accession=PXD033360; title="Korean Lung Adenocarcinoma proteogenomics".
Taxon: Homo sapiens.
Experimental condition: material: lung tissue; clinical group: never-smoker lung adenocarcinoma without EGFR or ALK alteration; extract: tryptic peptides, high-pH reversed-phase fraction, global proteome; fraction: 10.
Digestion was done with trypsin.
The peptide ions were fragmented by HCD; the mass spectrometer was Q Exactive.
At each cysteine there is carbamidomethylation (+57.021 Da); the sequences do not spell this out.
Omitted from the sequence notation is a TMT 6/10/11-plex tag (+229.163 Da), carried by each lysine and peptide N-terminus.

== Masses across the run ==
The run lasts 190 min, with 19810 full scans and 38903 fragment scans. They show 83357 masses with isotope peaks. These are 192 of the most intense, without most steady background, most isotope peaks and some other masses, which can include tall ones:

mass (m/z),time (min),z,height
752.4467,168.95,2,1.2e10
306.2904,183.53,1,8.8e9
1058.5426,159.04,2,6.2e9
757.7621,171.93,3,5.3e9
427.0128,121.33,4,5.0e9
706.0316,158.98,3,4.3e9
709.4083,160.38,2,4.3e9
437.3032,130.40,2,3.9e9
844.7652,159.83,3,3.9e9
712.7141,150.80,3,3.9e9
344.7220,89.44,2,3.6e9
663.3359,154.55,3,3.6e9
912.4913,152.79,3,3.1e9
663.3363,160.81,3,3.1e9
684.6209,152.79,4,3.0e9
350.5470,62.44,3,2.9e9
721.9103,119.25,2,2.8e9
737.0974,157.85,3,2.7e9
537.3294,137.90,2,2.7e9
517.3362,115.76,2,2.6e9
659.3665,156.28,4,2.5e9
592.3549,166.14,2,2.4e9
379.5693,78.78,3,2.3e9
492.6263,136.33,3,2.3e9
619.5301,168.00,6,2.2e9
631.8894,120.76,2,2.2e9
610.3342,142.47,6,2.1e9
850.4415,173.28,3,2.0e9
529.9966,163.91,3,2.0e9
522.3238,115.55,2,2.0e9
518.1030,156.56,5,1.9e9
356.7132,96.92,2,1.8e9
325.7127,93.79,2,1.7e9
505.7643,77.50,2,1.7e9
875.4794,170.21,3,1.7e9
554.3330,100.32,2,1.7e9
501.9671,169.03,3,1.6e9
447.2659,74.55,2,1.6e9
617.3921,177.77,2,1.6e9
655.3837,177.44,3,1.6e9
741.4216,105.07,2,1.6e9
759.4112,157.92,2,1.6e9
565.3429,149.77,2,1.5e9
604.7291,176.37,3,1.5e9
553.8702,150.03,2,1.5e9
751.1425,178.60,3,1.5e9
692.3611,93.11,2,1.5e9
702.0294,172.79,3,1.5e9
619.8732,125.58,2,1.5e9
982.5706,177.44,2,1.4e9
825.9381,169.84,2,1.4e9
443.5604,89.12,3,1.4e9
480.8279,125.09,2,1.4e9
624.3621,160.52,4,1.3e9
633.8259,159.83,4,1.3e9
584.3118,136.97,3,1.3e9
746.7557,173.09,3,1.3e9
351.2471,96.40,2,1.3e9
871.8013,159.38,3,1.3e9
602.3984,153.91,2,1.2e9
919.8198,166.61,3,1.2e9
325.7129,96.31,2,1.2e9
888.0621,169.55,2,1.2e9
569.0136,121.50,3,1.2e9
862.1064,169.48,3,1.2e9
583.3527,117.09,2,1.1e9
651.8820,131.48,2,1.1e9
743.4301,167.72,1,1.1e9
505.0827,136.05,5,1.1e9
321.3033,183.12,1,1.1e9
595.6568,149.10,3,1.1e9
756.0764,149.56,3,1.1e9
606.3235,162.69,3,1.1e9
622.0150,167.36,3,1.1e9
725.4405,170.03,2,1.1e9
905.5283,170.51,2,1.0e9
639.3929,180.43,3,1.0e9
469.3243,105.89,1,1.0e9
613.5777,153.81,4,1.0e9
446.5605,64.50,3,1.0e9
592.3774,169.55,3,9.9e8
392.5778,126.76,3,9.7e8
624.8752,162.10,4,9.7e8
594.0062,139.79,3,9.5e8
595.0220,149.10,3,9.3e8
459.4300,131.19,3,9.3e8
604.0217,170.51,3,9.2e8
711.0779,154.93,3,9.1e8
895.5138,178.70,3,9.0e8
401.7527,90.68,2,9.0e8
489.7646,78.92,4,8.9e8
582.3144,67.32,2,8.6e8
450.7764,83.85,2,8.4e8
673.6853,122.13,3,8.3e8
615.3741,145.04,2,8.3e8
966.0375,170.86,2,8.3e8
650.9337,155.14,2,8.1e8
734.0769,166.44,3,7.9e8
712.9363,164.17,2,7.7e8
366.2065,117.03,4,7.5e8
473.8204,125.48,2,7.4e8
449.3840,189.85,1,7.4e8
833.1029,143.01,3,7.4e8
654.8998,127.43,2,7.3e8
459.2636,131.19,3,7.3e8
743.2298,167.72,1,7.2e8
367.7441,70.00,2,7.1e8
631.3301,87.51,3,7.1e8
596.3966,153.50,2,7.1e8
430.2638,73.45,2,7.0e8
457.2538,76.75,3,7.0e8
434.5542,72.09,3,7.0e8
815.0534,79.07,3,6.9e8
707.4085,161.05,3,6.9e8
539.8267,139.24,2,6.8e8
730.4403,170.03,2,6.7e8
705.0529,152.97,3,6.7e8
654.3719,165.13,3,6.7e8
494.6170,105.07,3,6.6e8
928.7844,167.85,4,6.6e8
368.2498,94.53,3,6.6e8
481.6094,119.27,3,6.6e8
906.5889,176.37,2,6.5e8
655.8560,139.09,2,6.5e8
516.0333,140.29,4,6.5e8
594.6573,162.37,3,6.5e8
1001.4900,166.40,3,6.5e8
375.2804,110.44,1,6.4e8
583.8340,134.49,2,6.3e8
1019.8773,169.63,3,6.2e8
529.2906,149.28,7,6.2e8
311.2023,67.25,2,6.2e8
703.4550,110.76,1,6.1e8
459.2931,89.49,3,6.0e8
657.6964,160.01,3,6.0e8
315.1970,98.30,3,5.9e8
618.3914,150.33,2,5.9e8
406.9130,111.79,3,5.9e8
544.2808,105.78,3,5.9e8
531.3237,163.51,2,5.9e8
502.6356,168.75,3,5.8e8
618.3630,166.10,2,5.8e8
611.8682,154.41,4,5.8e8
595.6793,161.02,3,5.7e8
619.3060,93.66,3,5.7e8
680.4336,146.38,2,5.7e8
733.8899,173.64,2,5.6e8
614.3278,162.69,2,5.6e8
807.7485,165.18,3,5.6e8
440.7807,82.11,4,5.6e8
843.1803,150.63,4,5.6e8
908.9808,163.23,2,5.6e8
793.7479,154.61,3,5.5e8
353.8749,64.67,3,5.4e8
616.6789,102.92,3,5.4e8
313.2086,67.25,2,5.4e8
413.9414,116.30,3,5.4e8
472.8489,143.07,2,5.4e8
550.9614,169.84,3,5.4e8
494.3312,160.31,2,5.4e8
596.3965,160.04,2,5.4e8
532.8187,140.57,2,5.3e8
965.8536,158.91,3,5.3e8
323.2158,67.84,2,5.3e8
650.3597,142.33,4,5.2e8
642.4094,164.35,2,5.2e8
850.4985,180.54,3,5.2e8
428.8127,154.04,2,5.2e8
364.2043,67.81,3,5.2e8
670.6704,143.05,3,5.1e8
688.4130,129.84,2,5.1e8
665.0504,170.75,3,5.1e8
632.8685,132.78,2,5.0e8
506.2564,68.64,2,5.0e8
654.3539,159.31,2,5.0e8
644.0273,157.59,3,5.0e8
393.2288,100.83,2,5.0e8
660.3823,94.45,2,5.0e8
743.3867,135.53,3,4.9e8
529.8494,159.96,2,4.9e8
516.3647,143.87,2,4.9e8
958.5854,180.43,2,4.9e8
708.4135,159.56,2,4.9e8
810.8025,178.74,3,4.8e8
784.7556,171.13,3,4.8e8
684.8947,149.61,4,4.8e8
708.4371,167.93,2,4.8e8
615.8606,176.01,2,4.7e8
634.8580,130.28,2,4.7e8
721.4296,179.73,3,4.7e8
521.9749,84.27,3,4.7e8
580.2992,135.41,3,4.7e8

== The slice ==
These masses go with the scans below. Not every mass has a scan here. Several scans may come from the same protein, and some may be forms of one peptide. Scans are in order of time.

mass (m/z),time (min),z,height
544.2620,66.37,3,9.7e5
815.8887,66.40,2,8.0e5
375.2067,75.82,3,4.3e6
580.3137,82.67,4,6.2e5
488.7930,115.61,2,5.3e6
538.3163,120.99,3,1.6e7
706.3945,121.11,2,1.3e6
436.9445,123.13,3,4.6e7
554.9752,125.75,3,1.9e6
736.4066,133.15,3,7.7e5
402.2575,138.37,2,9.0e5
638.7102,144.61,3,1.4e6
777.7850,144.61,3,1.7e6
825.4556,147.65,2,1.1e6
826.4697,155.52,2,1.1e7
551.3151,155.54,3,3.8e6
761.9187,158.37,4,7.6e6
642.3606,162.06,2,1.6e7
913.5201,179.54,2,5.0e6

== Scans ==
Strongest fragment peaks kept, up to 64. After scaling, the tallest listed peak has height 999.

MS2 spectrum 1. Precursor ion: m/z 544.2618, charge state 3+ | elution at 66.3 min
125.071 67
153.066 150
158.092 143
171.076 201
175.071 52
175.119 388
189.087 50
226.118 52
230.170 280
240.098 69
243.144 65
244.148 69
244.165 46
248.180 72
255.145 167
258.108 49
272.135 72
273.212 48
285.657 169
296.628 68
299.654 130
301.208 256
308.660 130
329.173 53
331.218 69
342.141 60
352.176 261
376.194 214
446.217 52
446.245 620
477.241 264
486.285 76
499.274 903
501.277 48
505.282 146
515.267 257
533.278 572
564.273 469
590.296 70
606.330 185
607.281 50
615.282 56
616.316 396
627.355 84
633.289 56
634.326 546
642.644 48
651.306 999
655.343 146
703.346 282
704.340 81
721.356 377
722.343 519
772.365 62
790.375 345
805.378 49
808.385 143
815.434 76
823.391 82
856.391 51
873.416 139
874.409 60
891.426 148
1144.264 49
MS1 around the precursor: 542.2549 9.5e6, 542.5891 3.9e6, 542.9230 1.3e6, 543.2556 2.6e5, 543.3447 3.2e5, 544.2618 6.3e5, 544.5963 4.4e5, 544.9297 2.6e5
Best hit: TDSTSSTASSTSNR
How sure: 0.99
Protein: Phosphoinositide 3-kinase adapter protein 1 (PIK3AP1, Q6ZUJ8)
Matched peaks:
651.31,y6
446.25,b2
533.28,b3
634.33,b4
722.34,y7
564.27,y5
616.32,b4-H2O
175.12,y1
721.36,b5
790.38,b6-H2O
703.35,b5-H2O
230.17,tag ion
477.24,y4
515.27,b3-H2O
376.19,y3
171.08,internal ST-H2O
606.33,a4
891.43,b7-H2O
505.28,a3
158.09,y1-NH3
808.39,b6
823.39,y8
272.14,y2-NH3
331.22,b1
633.29,y6-H2O
175.07,internal SS
189.09,internal ST
805.38,y8-H2O

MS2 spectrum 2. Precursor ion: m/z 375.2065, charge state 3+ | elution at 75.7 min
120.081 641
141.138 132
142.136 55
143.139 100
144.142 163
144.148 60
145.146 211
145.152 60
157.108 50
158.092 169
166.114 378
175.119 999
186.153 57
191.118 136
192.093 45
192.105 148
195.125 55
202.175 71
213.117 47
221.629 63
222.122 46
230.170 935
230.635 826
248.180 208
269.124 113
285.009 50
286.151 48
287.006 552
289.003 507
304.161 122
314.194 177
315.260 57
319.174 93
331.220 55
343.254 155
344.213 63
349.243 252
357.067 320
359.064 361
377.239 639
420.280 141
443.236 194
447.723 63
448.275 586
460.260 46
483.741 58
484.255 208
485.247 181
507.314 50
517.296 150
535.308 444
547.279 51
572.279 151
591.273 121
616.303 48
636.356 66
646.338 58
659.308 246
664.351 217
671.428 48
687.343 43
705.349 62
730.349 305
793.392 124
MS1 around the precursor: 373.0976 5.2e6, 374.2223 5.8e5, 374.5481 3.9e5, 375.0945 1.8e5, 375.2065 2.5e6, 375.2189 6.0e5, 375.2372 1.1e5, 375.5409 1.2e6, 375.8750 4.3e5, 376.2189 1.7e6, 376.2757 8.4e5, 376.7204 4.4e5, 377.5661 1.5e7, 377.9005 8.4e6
Best hit: FASEERR
How sure: 0.80
Protein: Mediator of RNA polymerase II transcription subunit 30 (MED30, Q96HR3), if the peptide is right
Matched peaks:
175.12,y1
230.17,tag ion
230.64,y3^2
120.08,imm. F
377.24,b1
448.28,b2
535.31,b3
166.11,y2^2
730.35,y6-NH3
349.24,a1
659.31,y5-NH3
664.35,b4
443.24,y3-NH3
314.19,y2-NH3
158.09,y1-NH3
572.28,y4-NH3
517.30,b3-H2O
420.28,a2
793.39,b5
636.36,a4
221.63,y3-H2O^2
646.34,b4-H2O
331.22,y2
157.11,y1-H2O
507.31,a3
286.15,y4-H2O^2
222.12,y3-NH3^2
460.26,y3

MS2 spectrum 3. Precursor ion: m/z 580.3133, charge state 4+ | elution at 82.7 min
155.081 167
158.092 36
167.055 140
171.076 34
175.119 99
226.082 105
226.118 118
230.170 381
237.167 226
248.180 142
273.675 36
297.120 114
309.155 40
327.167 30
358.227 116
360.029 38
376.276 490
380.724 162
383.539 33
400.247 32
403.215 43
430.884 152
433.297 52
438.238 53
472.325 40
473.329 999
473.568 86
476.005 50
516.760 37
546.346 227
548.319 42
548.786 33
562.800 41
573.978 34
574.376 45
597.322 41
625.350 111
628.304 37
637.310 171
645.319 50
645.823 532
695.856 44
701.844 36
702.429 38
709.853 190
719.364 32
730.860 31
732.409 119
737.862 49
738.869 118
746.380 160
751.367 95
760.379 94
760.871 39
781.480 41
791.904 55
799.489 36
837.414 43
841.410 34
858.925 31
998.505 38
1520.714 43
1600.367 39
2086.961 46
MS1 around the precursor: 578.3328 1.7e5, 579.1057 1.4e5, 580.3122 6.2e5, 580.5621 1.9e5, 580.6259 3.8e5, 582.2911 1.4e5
Best hit: RRW(+31.99)DQTADQTPGATPK
How sure: 0.85
Protein: Splicing factor 3B subunit 1 (SF3B1, O75533)
Matched peaks:
473.33,y2
645.82,b8^2
376.28,y1
230.17,tag ion
237.17,y2^2
709.85,b9^2
637.31,b8-NH3^2
155.08,internal PG
380.72,b3^2
430.88,b8^3
226.12,internal PGA
751.37,b10-H2O^2
760.38,b10^2
473.57,b9^3
438.24,b4^2
574.38,y3
837.41,b12^2
781.48,y6-H2O
309.16,internal QTP-H2O
702.43,y5
799.49,y6
400.25,y6^2
327.17,internal QTP

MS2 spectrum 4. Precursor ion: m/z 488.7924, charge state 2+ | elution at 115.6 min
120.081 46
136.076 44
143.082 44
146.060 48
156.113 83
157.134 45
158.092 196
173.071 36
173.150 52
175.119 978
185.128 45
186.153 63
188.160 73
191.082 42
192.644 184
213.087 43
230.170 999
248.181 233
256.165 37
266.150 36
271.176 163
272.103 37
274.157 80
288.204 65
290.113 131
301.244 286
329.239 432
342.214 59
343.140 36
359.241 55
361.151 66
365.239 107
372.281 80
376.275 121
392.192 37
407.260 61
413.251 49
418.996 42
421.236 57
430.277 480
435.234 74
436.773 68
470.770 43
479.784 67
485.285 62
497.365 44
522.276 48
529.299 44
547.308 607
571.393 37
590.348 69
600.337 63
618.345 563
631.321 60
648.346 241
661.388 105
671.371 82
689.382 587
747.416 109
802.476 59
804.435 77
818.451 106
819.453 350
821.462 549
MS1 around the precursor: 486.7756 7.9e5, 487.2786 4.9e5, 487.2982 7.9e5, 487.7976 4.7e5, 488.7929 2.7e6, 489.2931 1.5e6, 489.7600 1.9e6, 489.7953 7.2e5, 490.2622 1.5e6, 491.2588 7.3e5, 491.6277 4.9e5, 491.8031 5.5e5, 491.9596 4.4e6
Best hit: no reliable match

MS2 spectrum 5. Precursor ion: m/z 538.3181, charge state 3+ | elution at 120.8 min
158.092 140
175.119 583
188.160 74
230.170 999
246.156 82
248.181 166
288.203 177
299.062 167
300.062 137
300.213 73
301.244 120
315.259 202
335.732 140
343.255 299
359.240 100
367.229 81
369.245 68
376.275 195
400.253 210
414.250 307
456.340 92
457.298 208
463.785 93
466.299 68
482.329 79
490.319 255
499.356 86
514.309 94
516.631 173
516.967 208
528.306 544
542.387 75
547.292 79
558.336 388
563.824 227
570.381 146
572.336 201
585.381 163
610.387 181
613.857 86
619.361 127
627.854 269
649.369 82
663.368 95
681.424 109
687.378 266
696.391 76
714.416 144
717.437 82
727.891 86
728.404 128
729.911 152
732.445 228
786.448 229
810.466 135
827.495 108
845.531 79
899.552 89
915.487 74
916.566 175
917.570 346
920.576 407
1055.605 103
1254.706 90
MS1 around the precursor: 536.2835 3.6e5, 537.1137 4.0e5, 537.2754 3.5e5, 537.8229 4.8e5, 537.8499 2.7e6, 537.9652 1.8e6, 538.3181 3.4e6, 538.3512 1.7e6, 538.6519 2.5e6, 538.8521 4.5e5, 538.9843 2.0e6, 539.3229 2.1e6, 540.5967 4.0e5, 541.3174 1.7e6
Best hit: RIQAEVEAQLAR
How sure: 0.99
Protein: Unconventional myosin-VI (MYO6, Q9UM54)
Matched peaks:
230.17,tag ion
175.12,y1
528.31,b7^2
558.34,y5
414.25,b5^2
627.85,b9^2
687.38,y6
786.45,y7
563.82,b8^2
610.39,b3-NH3
158.09,y1-NH3
810.47,b5-NH3
681.42,b4-NH3
827.50,b5
1055.61,b7
359.24,y3
463.79,b6^2
1254.71,b9
499.36,b2
246.16,y2
482.33,b2-NH3
915.49,y8

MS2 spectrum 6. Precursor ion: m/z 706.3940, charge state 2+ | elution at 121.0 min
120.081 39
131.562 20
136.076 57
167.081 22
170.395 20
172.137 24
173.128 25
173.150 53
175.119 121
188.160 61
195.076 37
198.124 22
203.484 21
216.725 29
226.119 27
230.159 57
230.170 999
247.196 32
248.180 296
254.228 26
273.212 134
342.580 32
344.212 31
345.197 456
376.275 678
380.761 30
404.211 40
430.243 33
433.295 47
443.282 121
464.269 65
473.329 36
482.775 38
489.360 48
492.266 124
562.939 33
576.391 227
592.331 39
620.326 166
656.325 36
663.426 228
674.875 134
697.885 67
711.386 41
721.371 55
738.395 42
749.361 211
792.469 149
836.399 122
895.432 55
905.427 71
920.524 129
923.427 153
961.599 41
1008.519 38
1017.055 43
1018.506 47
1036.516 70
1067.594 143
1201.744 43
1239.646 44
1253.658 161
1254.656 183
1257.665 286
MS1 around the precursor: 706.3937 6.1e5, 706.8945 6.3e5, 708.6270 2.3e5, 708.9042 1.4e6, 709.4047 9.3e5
Best hit: DFQESSIK
How sure: 0.99
Protein: BRCA1-A complex subunit RAP80 (UIMC1, Q96RL1)
Matched peaks:
230.17,tag ion
376.28,y1
345.20,b1
663.43,y4
576.39,y3
749.36,b4
620.33,b3
923.43,b6
792.47,y5
1067.59,y7
920.52,y6
492.27,b2
836.40,b5
905.43,b6-H2O
1036.52,b7
697.89,precursor-NH3^2
464.27,a2
721.37,a4
895.43,a6
489.36,y2
1018.51,b7-H2O
592.33,a3
120.08,imm. F
1008.52,a7

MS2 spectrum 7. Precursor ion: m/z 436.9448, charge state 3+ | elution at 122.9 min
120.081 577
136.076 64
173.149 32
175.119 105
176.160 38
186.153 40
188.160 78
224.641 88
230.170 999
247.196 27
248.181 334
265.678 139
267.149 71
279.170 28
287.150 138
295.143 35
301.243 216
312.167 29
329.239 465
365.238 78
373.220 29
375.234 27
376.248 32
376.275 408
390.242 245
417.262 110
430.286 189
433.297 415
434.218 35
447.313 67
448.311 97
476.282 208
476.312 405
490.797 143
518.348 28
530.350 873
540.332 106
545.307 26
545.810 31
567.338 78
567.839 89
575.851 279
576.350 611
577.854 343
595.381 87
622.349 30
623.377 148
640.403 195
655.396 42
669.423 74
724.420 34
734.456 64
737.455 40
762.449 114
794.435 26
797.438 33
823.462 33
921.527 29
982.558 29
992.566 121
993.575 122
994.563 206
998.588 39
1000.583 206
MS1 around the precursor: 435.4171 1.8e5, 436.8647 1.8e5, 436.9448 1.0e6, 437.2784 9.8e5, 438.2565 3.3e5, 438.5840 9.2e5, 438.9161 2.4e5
Best hit: VFFRPGK
How sure: 0.99
Protein: Unconventional myosin-VI (MYO6, Q9UM54)
Matched peaks:
230.17,tag ion
530.35,y3
120.08,imm. F
329.24,b1
433.30,y2
376.28,y1
390.24,b4^2
301.24,a1
623.38,b3
490.80,y6^2
265.68,y3^2
762.45,b4-NH3
417.26,y5^2
448.31,a2
595.38,a3
669.42,y4-NH3
267.15,internal FF-CO
295.14,internal FF

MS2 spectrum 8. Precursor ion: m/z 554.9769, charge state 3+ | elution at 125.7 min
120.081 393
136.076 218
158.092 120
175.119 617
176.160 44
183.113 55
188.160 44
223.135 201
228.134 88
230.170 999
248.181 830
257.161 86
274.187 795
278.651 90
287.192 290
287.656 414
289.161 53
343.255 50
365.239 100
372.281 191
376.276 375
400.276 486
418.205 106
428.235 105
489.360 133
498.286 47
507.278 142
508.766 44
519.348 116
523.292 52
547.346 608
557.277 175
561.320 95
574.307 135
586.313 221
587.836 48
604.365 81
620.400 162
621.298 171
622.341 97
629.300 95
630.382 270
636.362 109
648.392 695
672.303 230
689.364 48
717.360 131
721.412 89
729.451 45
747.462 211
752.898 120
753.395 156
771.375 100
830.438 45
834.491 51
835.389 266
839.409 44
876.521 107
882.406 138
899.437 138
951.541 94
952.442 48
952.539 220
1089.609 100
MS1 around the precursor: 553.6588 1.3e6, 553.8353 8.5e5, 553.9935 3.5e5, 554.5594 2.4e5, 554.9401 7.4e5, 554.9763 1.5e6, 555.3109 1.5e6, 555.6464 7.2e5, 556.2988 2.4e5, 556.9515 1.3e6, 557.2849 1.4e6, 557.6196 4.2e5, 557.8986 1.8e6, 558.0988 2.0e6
Best hit: GIFTVQVDENRR
How sure: 0.99
Protein: Laminin subunit alpha-2 (LAMA2, P24043)
Matched peaks:
230.17,tag ion
648.39,b4
175.12,y1
547.35,b3
400.28,b2
287.66,y4^2
120.08,imm. F
287.19,b1
630.38,b4-H2O
672.30,y5-NH3
747.46,b5
223.14,y3^2
372.28,a2
557.28,y4-NH3
620.40,a4
899.44,y7-NH3
574.31,y4
158.09,y1-NH3
519.35,a3
428.24,y3-NH3
1089.61,b8
771.38,y6-NH3
278.65,y4-H2O^2
228.13,internal VQ
729.45,b5-H2O

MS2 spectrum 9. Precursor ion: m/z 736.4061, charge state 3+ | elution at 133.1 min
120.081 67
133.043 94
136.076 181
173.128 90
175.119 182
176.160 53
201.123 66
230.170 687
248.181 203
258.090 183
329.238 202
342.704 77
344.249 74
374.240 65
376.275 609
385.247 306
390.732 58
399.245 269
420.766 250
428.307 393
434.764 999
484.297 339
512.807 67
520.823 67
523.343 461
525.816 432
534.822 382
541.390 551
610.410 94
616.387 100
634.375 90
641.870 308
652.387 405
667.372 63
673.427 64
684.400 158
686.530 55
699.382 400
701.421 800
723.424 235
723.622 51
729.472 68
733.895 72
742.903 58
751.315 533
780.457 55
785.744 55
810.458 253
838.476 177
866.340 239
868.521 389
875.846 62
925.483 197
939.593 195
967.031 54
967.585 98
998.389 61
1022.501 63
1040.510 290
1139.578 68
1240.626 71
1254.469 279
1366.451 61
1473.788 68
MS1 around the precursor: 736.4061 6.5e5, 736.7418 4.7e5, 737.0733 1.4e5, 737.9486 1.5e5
Best hit: RPSNLAVTVDDSAEFK
How sure: 0.99
Protein: Roundabout homolog 1 (ROBO1, Q9Y6N7)
Matched peaks:
434.76,b6^2
230.17,tag ion
376.28,y1
523.34,y2
525.82,b8-H2O^2
652.39,y3
699.38,b11^2
868.52,b6
534.82,b8^2
484.30,b7^2
641.87,b10^2
385.25,internal LAVT
1040.51,y7
399.25,b5^2
810.46,y5
723.42,y4
925.48,y6
939.59,a7
684.40,b4
967.59,b7
634.38,y3-H2O
173.13,internal VT-CO
342.70,b4^2
733.90,b12-H2O^2
1240.63,y9
1139.58,y8
120.08,imm. F
201.12,internal VT
1022.50,y7-H2O
667.37,b4-NH3
742.90,b12^2
390.73,b5-NH3^2
780.46,b5-NH3

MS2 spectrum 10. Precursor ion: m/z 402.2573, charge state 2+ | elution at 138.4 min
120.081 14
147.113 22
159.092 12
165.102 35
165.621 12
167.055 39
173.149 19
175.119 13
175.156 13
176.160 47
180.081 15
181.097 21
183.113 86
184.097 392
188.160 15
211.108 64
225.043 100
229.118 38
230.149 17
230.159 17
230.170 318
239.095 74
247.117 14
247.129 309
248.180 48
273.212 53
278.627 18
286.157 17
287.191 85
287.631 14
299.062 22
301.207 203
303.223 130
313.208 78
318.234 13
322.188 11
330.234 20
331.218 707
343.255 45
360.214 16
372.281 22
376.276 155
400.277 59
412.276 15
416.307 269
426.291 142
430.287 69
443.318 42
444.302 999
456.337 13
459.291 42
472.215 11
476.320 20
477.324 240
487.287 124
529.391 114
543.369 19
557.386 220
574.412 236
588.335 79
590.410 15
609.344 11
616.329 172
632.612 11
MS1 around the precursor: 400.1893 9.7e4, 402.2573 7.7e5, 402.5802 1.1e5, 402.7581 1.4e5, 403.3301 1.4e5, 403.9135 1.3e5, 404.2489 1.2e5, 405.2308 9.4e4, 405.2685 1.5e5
Best hit: unassigned

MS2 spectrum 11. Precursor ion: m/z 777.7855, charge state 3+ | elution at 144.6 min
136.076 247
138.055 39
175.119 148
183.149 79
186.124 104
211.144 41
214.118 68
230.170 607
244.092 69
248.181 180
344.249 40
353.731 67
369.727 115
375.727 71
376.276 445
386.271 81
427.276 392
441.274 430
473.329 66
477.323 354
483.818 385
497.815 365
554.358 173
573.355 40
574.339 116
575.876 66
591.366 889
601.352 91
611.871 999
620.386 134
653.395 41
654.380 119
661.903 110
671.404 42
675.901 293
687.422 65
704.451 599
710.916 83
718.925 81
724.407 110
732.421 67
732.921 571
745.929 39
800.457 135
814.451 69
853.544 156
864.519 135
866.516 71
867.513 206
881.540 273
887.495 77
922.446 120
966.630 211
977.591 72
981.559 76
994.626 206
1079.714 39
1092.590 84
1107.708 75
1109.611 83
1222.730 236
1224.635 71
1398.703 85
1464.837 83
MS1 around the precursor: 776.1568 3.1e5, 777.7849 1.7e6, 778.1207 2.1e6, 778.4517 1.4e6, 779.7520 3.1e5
Best hit: RTPSPLILDQNYINTK
How sure: 0.99
Protein: Cyclin-L1 (CCNL1, Q9UK58)
Matched peaks:
611.87,b9^2
591.37,y3
230.17,tag ion
704.45,y4
732.92,b11^2
376.28,y1
441.27,b6^2
497.82,b7^2
477.32,y2
675.90,b10^2
881.54,b6
136.08,imm. Y
1222.73,b9
966.63,a7
994.63,b7
867.51,y5
554.36,b8^2
853.54,a6
864.52,b6-NH3
654.38,b4-NH3
574.34,y3-NH3
724.41,b11-NH3^2
1092.59,y7-NH3
1109.61,y7
1464.84,b11
386.27,b1
183.15,internal PL-CO
981.56,y6
1107.71,b8
977.59,b7-NH3
375.73,b5-H2O^2
1224.64,y8
244.09,internal DQ
814.45,b12^2
687.42,y4-NH3
671.40,b4
211.14,internal PL
653.40,b4-H2O
573.36,y3-H2O
1079.71,a8

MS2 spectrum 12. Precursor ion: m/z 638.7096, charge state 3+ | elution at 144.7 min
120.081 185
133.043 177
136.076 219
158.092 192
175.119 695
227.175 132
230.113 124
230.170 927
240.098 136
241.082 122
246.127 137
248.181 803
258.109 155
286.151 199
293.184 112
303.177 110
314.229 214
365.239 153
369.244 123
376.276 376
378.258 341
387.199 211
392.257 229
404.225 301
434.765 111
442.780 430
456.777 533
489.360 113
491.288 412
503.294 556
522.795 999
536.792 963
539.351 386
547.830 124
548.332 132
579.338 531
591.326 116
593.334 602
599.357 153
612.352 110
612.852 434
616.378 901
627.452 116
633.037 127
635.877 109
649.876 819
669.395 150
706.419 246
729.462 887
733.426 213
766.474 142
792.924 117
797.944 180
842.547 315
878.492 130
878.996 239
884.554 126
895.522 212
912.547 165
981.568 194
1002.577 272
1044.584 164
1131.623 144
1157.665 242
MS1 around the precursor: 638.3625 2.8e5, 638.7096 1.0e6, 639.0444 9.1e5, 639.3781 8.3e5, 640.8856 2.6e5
Best hit: RLGVQECILLVTQR
How sure: 0.99
Protein: Rho guanine nucleotide exchange factor 18 (ARHGEF18, Q6ZSZ5)
Matched peaks:
536.79,b7^2
230.17,tag ion
616.38,y5
729.46,y6
649.88,b9^2
175.12,y1
593.33,b8^2
503.29,y4
456.78,b6^2
539.35,b3-NH3
842.55,y7
404.23,y3
1002.58,y8
706.42,b10^2
392.26,b5^2
895.52,b6-NH3
387.20,y3-NH3
286.15,y2-NH3
158.09,y1-NH3
133.04,imm. C(cam)
912.55,b6
258.11,internal QE
599.36,y5-NH3
365.24,y6^2
1131.62,y9
766.47,b5-NH3
240.10,internal QE-H2O
227.18,internal IL
633.04,precursor-NH3^3
884.55,a6
230.11,internal TQ
303.18,y2

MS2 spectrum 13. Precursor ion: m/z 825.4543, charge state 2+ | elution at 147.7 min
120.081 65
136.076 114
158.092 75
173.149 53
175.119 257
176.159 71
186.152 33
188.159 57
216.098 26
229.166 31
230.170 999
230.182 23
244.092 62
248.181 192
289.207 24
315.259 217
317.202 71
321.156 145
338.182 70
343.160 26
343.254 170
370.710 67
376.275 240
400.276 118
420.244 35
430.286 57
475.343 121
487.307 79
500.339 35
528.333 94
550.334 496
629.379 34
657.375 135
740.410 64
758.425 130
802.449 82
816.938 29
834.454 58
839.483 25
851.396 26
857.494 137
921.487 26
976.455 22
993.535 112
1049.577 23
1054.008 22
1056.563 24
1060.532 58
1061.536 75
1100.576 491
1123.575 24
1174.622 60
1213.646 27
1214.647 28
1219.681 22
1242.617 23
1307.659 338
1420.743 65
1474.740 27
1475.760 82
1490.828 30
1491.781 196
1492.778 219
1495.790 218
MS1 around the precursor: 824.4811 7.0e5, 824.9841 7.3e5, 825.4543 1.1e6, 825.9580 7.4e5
Best hit: IGQETVQDIVYR
How sure: 0.99
Protein: Mediator of RNA polymerase II transcription subunit 30 (MED30, Q96HR3)
Matched peaks:
230.17,tag ion
550.33,y4
1100.58,b8
1307.66,y11
175.12,y1
315.26,a1
343.25,b1
321.16,y2-NH3
857.49,b6
657.38,b4
758.43,b5
400.28,b2
136.08,imm. Y
993.54,y8
528.33,b3
158.09,y1-NH3
338.18,y2
740.41,b5-H2O
244.09,internal QD
500.34,a3
629.38,a4
816.94,precursor-NH3^2
343.16,internal VQD
216.10,internal QD-CO
839.48,b6-H2O

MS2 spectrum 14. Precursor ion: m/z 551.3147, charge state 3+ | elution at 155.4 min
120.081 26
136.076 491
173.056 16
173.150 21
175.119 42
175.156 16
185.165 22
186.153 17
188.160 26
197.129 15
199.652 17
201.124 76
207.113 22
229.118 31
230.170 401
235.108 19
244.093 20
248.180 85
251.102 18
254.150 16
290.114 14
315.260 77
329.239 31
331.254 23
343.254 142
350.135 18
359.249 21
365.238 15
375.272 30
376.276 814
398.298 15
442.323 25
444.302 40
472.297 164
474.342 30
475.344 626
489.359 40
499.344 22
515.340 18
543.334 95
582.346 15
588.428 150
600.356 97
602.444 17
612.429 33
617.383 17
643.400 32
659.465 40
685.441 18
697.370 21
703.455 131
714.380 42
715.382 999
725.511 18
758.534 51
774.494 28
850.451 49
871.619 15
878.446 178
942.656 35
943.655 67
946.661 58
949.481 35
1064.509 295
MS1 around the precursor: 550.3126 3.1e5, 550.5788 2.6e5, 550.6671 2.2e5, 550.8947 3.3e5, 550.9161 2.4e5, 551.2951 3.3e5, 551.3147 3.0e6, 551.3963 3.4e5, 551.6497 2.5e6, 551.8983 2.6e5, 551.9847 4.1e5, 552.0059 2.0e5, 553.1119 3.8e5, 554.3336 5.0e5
Best hit: LEAGDYADLVK
How sure: 0.99
Protein: Cytoskeleton-associated protein 5 (CKAP5, Q14008)
Matched peaks:
715.38,b5
376.28,y1
475.34,y2
136.08,imm. Y
230.17,tag ion
1064.51,b8
878.45,b6
472.30,b2
588.43,y3
343.25,b1
703.46,y4
600.36,b4
543.33,b3
315.26,a1
201.12,internal DL-CO
850.45,a6
444.30,a2
949.48,b7
229.12,internal DL
774.49,y5
207.11,internal YA-CO
697.37,b5-H2O
359.25,y1-NH3
244.09,internal AGD
235.11,internal YA
350.14,internal DYA
515.34,a3
685.44,y4-H2O
173.06,internal GD
582.35,b4-H2O

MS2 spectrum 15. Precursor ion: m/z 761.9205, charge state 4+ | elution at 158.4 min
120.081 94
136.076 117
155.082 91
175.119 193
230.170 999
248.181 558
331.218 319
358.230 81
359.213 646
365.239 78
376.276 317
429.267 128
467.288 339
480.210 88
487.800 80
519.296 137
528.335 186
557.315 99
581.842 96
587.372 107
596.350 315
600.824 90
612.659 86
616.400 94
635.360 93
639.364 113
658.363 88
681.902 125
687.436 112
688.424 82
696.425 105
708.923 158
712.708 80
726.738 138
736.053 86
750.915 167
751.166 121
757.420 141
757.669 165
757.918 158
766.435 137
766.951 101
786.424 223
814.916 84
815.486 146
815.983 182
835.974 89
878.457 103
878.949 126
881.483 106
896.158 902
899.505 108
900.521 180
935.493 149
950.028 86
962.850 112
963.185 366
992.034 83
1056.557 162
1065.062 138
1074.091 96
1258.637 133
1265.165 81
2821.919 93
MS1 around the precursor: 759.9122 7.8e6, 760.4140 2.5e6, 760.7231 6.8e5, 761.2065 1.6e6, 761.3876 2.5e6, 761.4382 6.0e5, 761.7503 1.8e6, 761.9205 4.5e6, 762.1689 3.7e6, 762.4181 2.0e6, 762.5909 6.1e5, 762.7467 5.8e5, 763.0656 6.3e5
Best hit: EPTTQITEEVRDQLLEASAATRK
How sure: 0.99
Protein: Inositol 1,4,5-trisphosphate-gated calcium channel ITPR1 (ITPR1, Q14643)
Matched peaks:
230.17,tag ion
896.16,y22^3
359.21,b1
467.29,y7^2
331.22,a1
376.28,y1
596.35,y14^3
786.42,b5
757.67,precursor-NH3^4
1056.56,b16^2
708.92,y11^2
757.92,y12-NH3^2
935.49,b14^2
766.44,y12^2
1258.64,b9
878.95,b13^2
639.36,y15^3
687.44,y4-NH3
899.51,b6
557.32,b3
616.40,y3-NH3
835.97,y13-NH3^2
658.36,b4
950.03,y15-NH3^2
814.92,b12^2
992.03,b15^2

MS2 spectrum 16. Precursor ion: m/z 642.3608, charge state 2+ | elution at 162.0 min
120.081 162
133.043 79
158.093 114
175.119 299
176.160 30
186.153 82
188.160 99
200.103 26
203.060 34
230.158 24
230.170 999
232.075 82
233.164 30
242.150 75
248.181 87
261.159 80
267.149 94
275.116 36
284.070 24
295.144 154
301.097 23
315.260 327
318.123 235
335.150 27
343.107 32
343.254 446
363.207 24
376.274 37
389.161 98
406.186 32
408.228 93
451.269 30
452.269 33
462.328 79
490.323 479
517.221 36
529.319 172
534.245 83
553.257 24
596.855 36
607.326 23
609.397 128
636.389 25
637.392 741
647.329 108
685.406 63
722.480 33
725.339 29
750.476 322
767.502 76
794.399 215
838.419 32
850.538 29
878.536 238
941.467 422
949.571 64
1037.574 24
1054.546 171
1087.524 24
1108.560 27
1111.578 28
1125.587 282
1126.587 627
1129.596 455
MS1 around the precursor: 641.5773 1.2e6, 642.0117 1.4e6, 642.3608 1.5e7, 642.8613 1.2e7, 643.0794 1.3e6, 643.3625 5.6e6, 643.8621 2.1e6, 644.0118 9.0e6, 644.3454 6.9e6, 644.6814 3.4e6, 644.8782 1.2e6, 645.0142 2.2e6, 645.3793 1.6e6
Best hit: LFFIQACR
How sure: 0.99
Protein: Caspase-7 (CASP7, P55210)
Matched peaks:
230.17,tag ion
637.39,b3
490.32,b2
343.25,b1
941.47,y7
315.26,a1
750.48,b4
175.12,y1
878.54,b5
318.12,y2-NH3
794.40,y6
120.08,imm. F
295.14,internal FF
609.40,a3
158.09,y1-NH3
647.33,y5
389.16,y3-NH3
267.15,internal FF-CO
408.23,internal FFI
534.25,y4
232.08,internal AC
261.16,internal FI
462.33,a2
133.04,imm. C(cam)
242.15,internal IQ
949.57,b6
517.22,y4-NH3
722.48,a4
406.19,y3
233.16,internal FI-CO
850.54,a5
335.15,y2
200.10,internal QA

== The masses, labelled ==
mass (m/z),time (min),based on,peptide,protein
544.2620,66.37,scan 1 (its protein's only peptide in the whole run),TDSTSSTASSTSNR,PIK3AP1 (rests on one peptide)
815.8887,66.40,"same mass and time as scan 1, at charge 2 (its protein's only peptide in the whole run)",TDSTSSTASSTSNR,PIK3AP1 (rests on one peptide)
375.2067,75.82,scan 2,FASEERR (uncertain),"MED30, if the peptide is right"
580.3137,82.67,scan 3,RRW(+31.99)DQTADQTPGATPK,SF3B1
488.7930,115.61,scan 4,unknown,-
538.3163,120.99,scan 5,RIQAEVEAQLAR,MYO6
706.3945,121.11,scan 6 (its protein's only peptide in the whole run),DFQESSIK,UIMC1 (rests on one peptide)
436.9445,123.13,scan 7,VFFRPGK,MYO6
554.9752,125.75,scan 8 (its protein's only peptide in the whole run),GIFTVQVDENRR,LAMA2 (rests on one peptide)
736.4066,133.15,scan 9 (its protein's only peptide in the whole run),RPSNLAVTVDDSAEFK,ROBO1 (rests on one peptide)
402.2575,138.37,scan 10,unknown,-
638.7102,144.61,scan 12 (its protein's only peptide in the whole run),RLGVQECILLVTQR,ARHGEF18 (rests on one peptide)
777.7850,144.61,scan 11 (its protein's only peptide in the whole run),RTPSPLILDQNYINTK,CCNL1 (rests on one peptide)
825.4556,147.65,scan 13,IGQETVQDIVYR,MED30
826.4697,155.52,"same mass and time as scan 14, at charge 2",LEAGDYADLVK,CKAP5
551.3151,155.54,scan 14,LEAGDYADLVK,CKAP5
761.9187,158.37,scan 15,EPTTQITEEVRDQLLEASAATRK,ITPR1
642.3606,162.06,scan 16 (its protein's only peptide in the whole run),LFFIQACR,CASP7 (rests on one peptide)
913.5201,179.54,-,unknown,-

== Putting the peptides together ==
- Scans 5 and 7: 2 peptides of Unconventional myosin-VI (MYO6, Q9UM54). These scans cover residues 756-762 and 980-991 of its 1294 residues.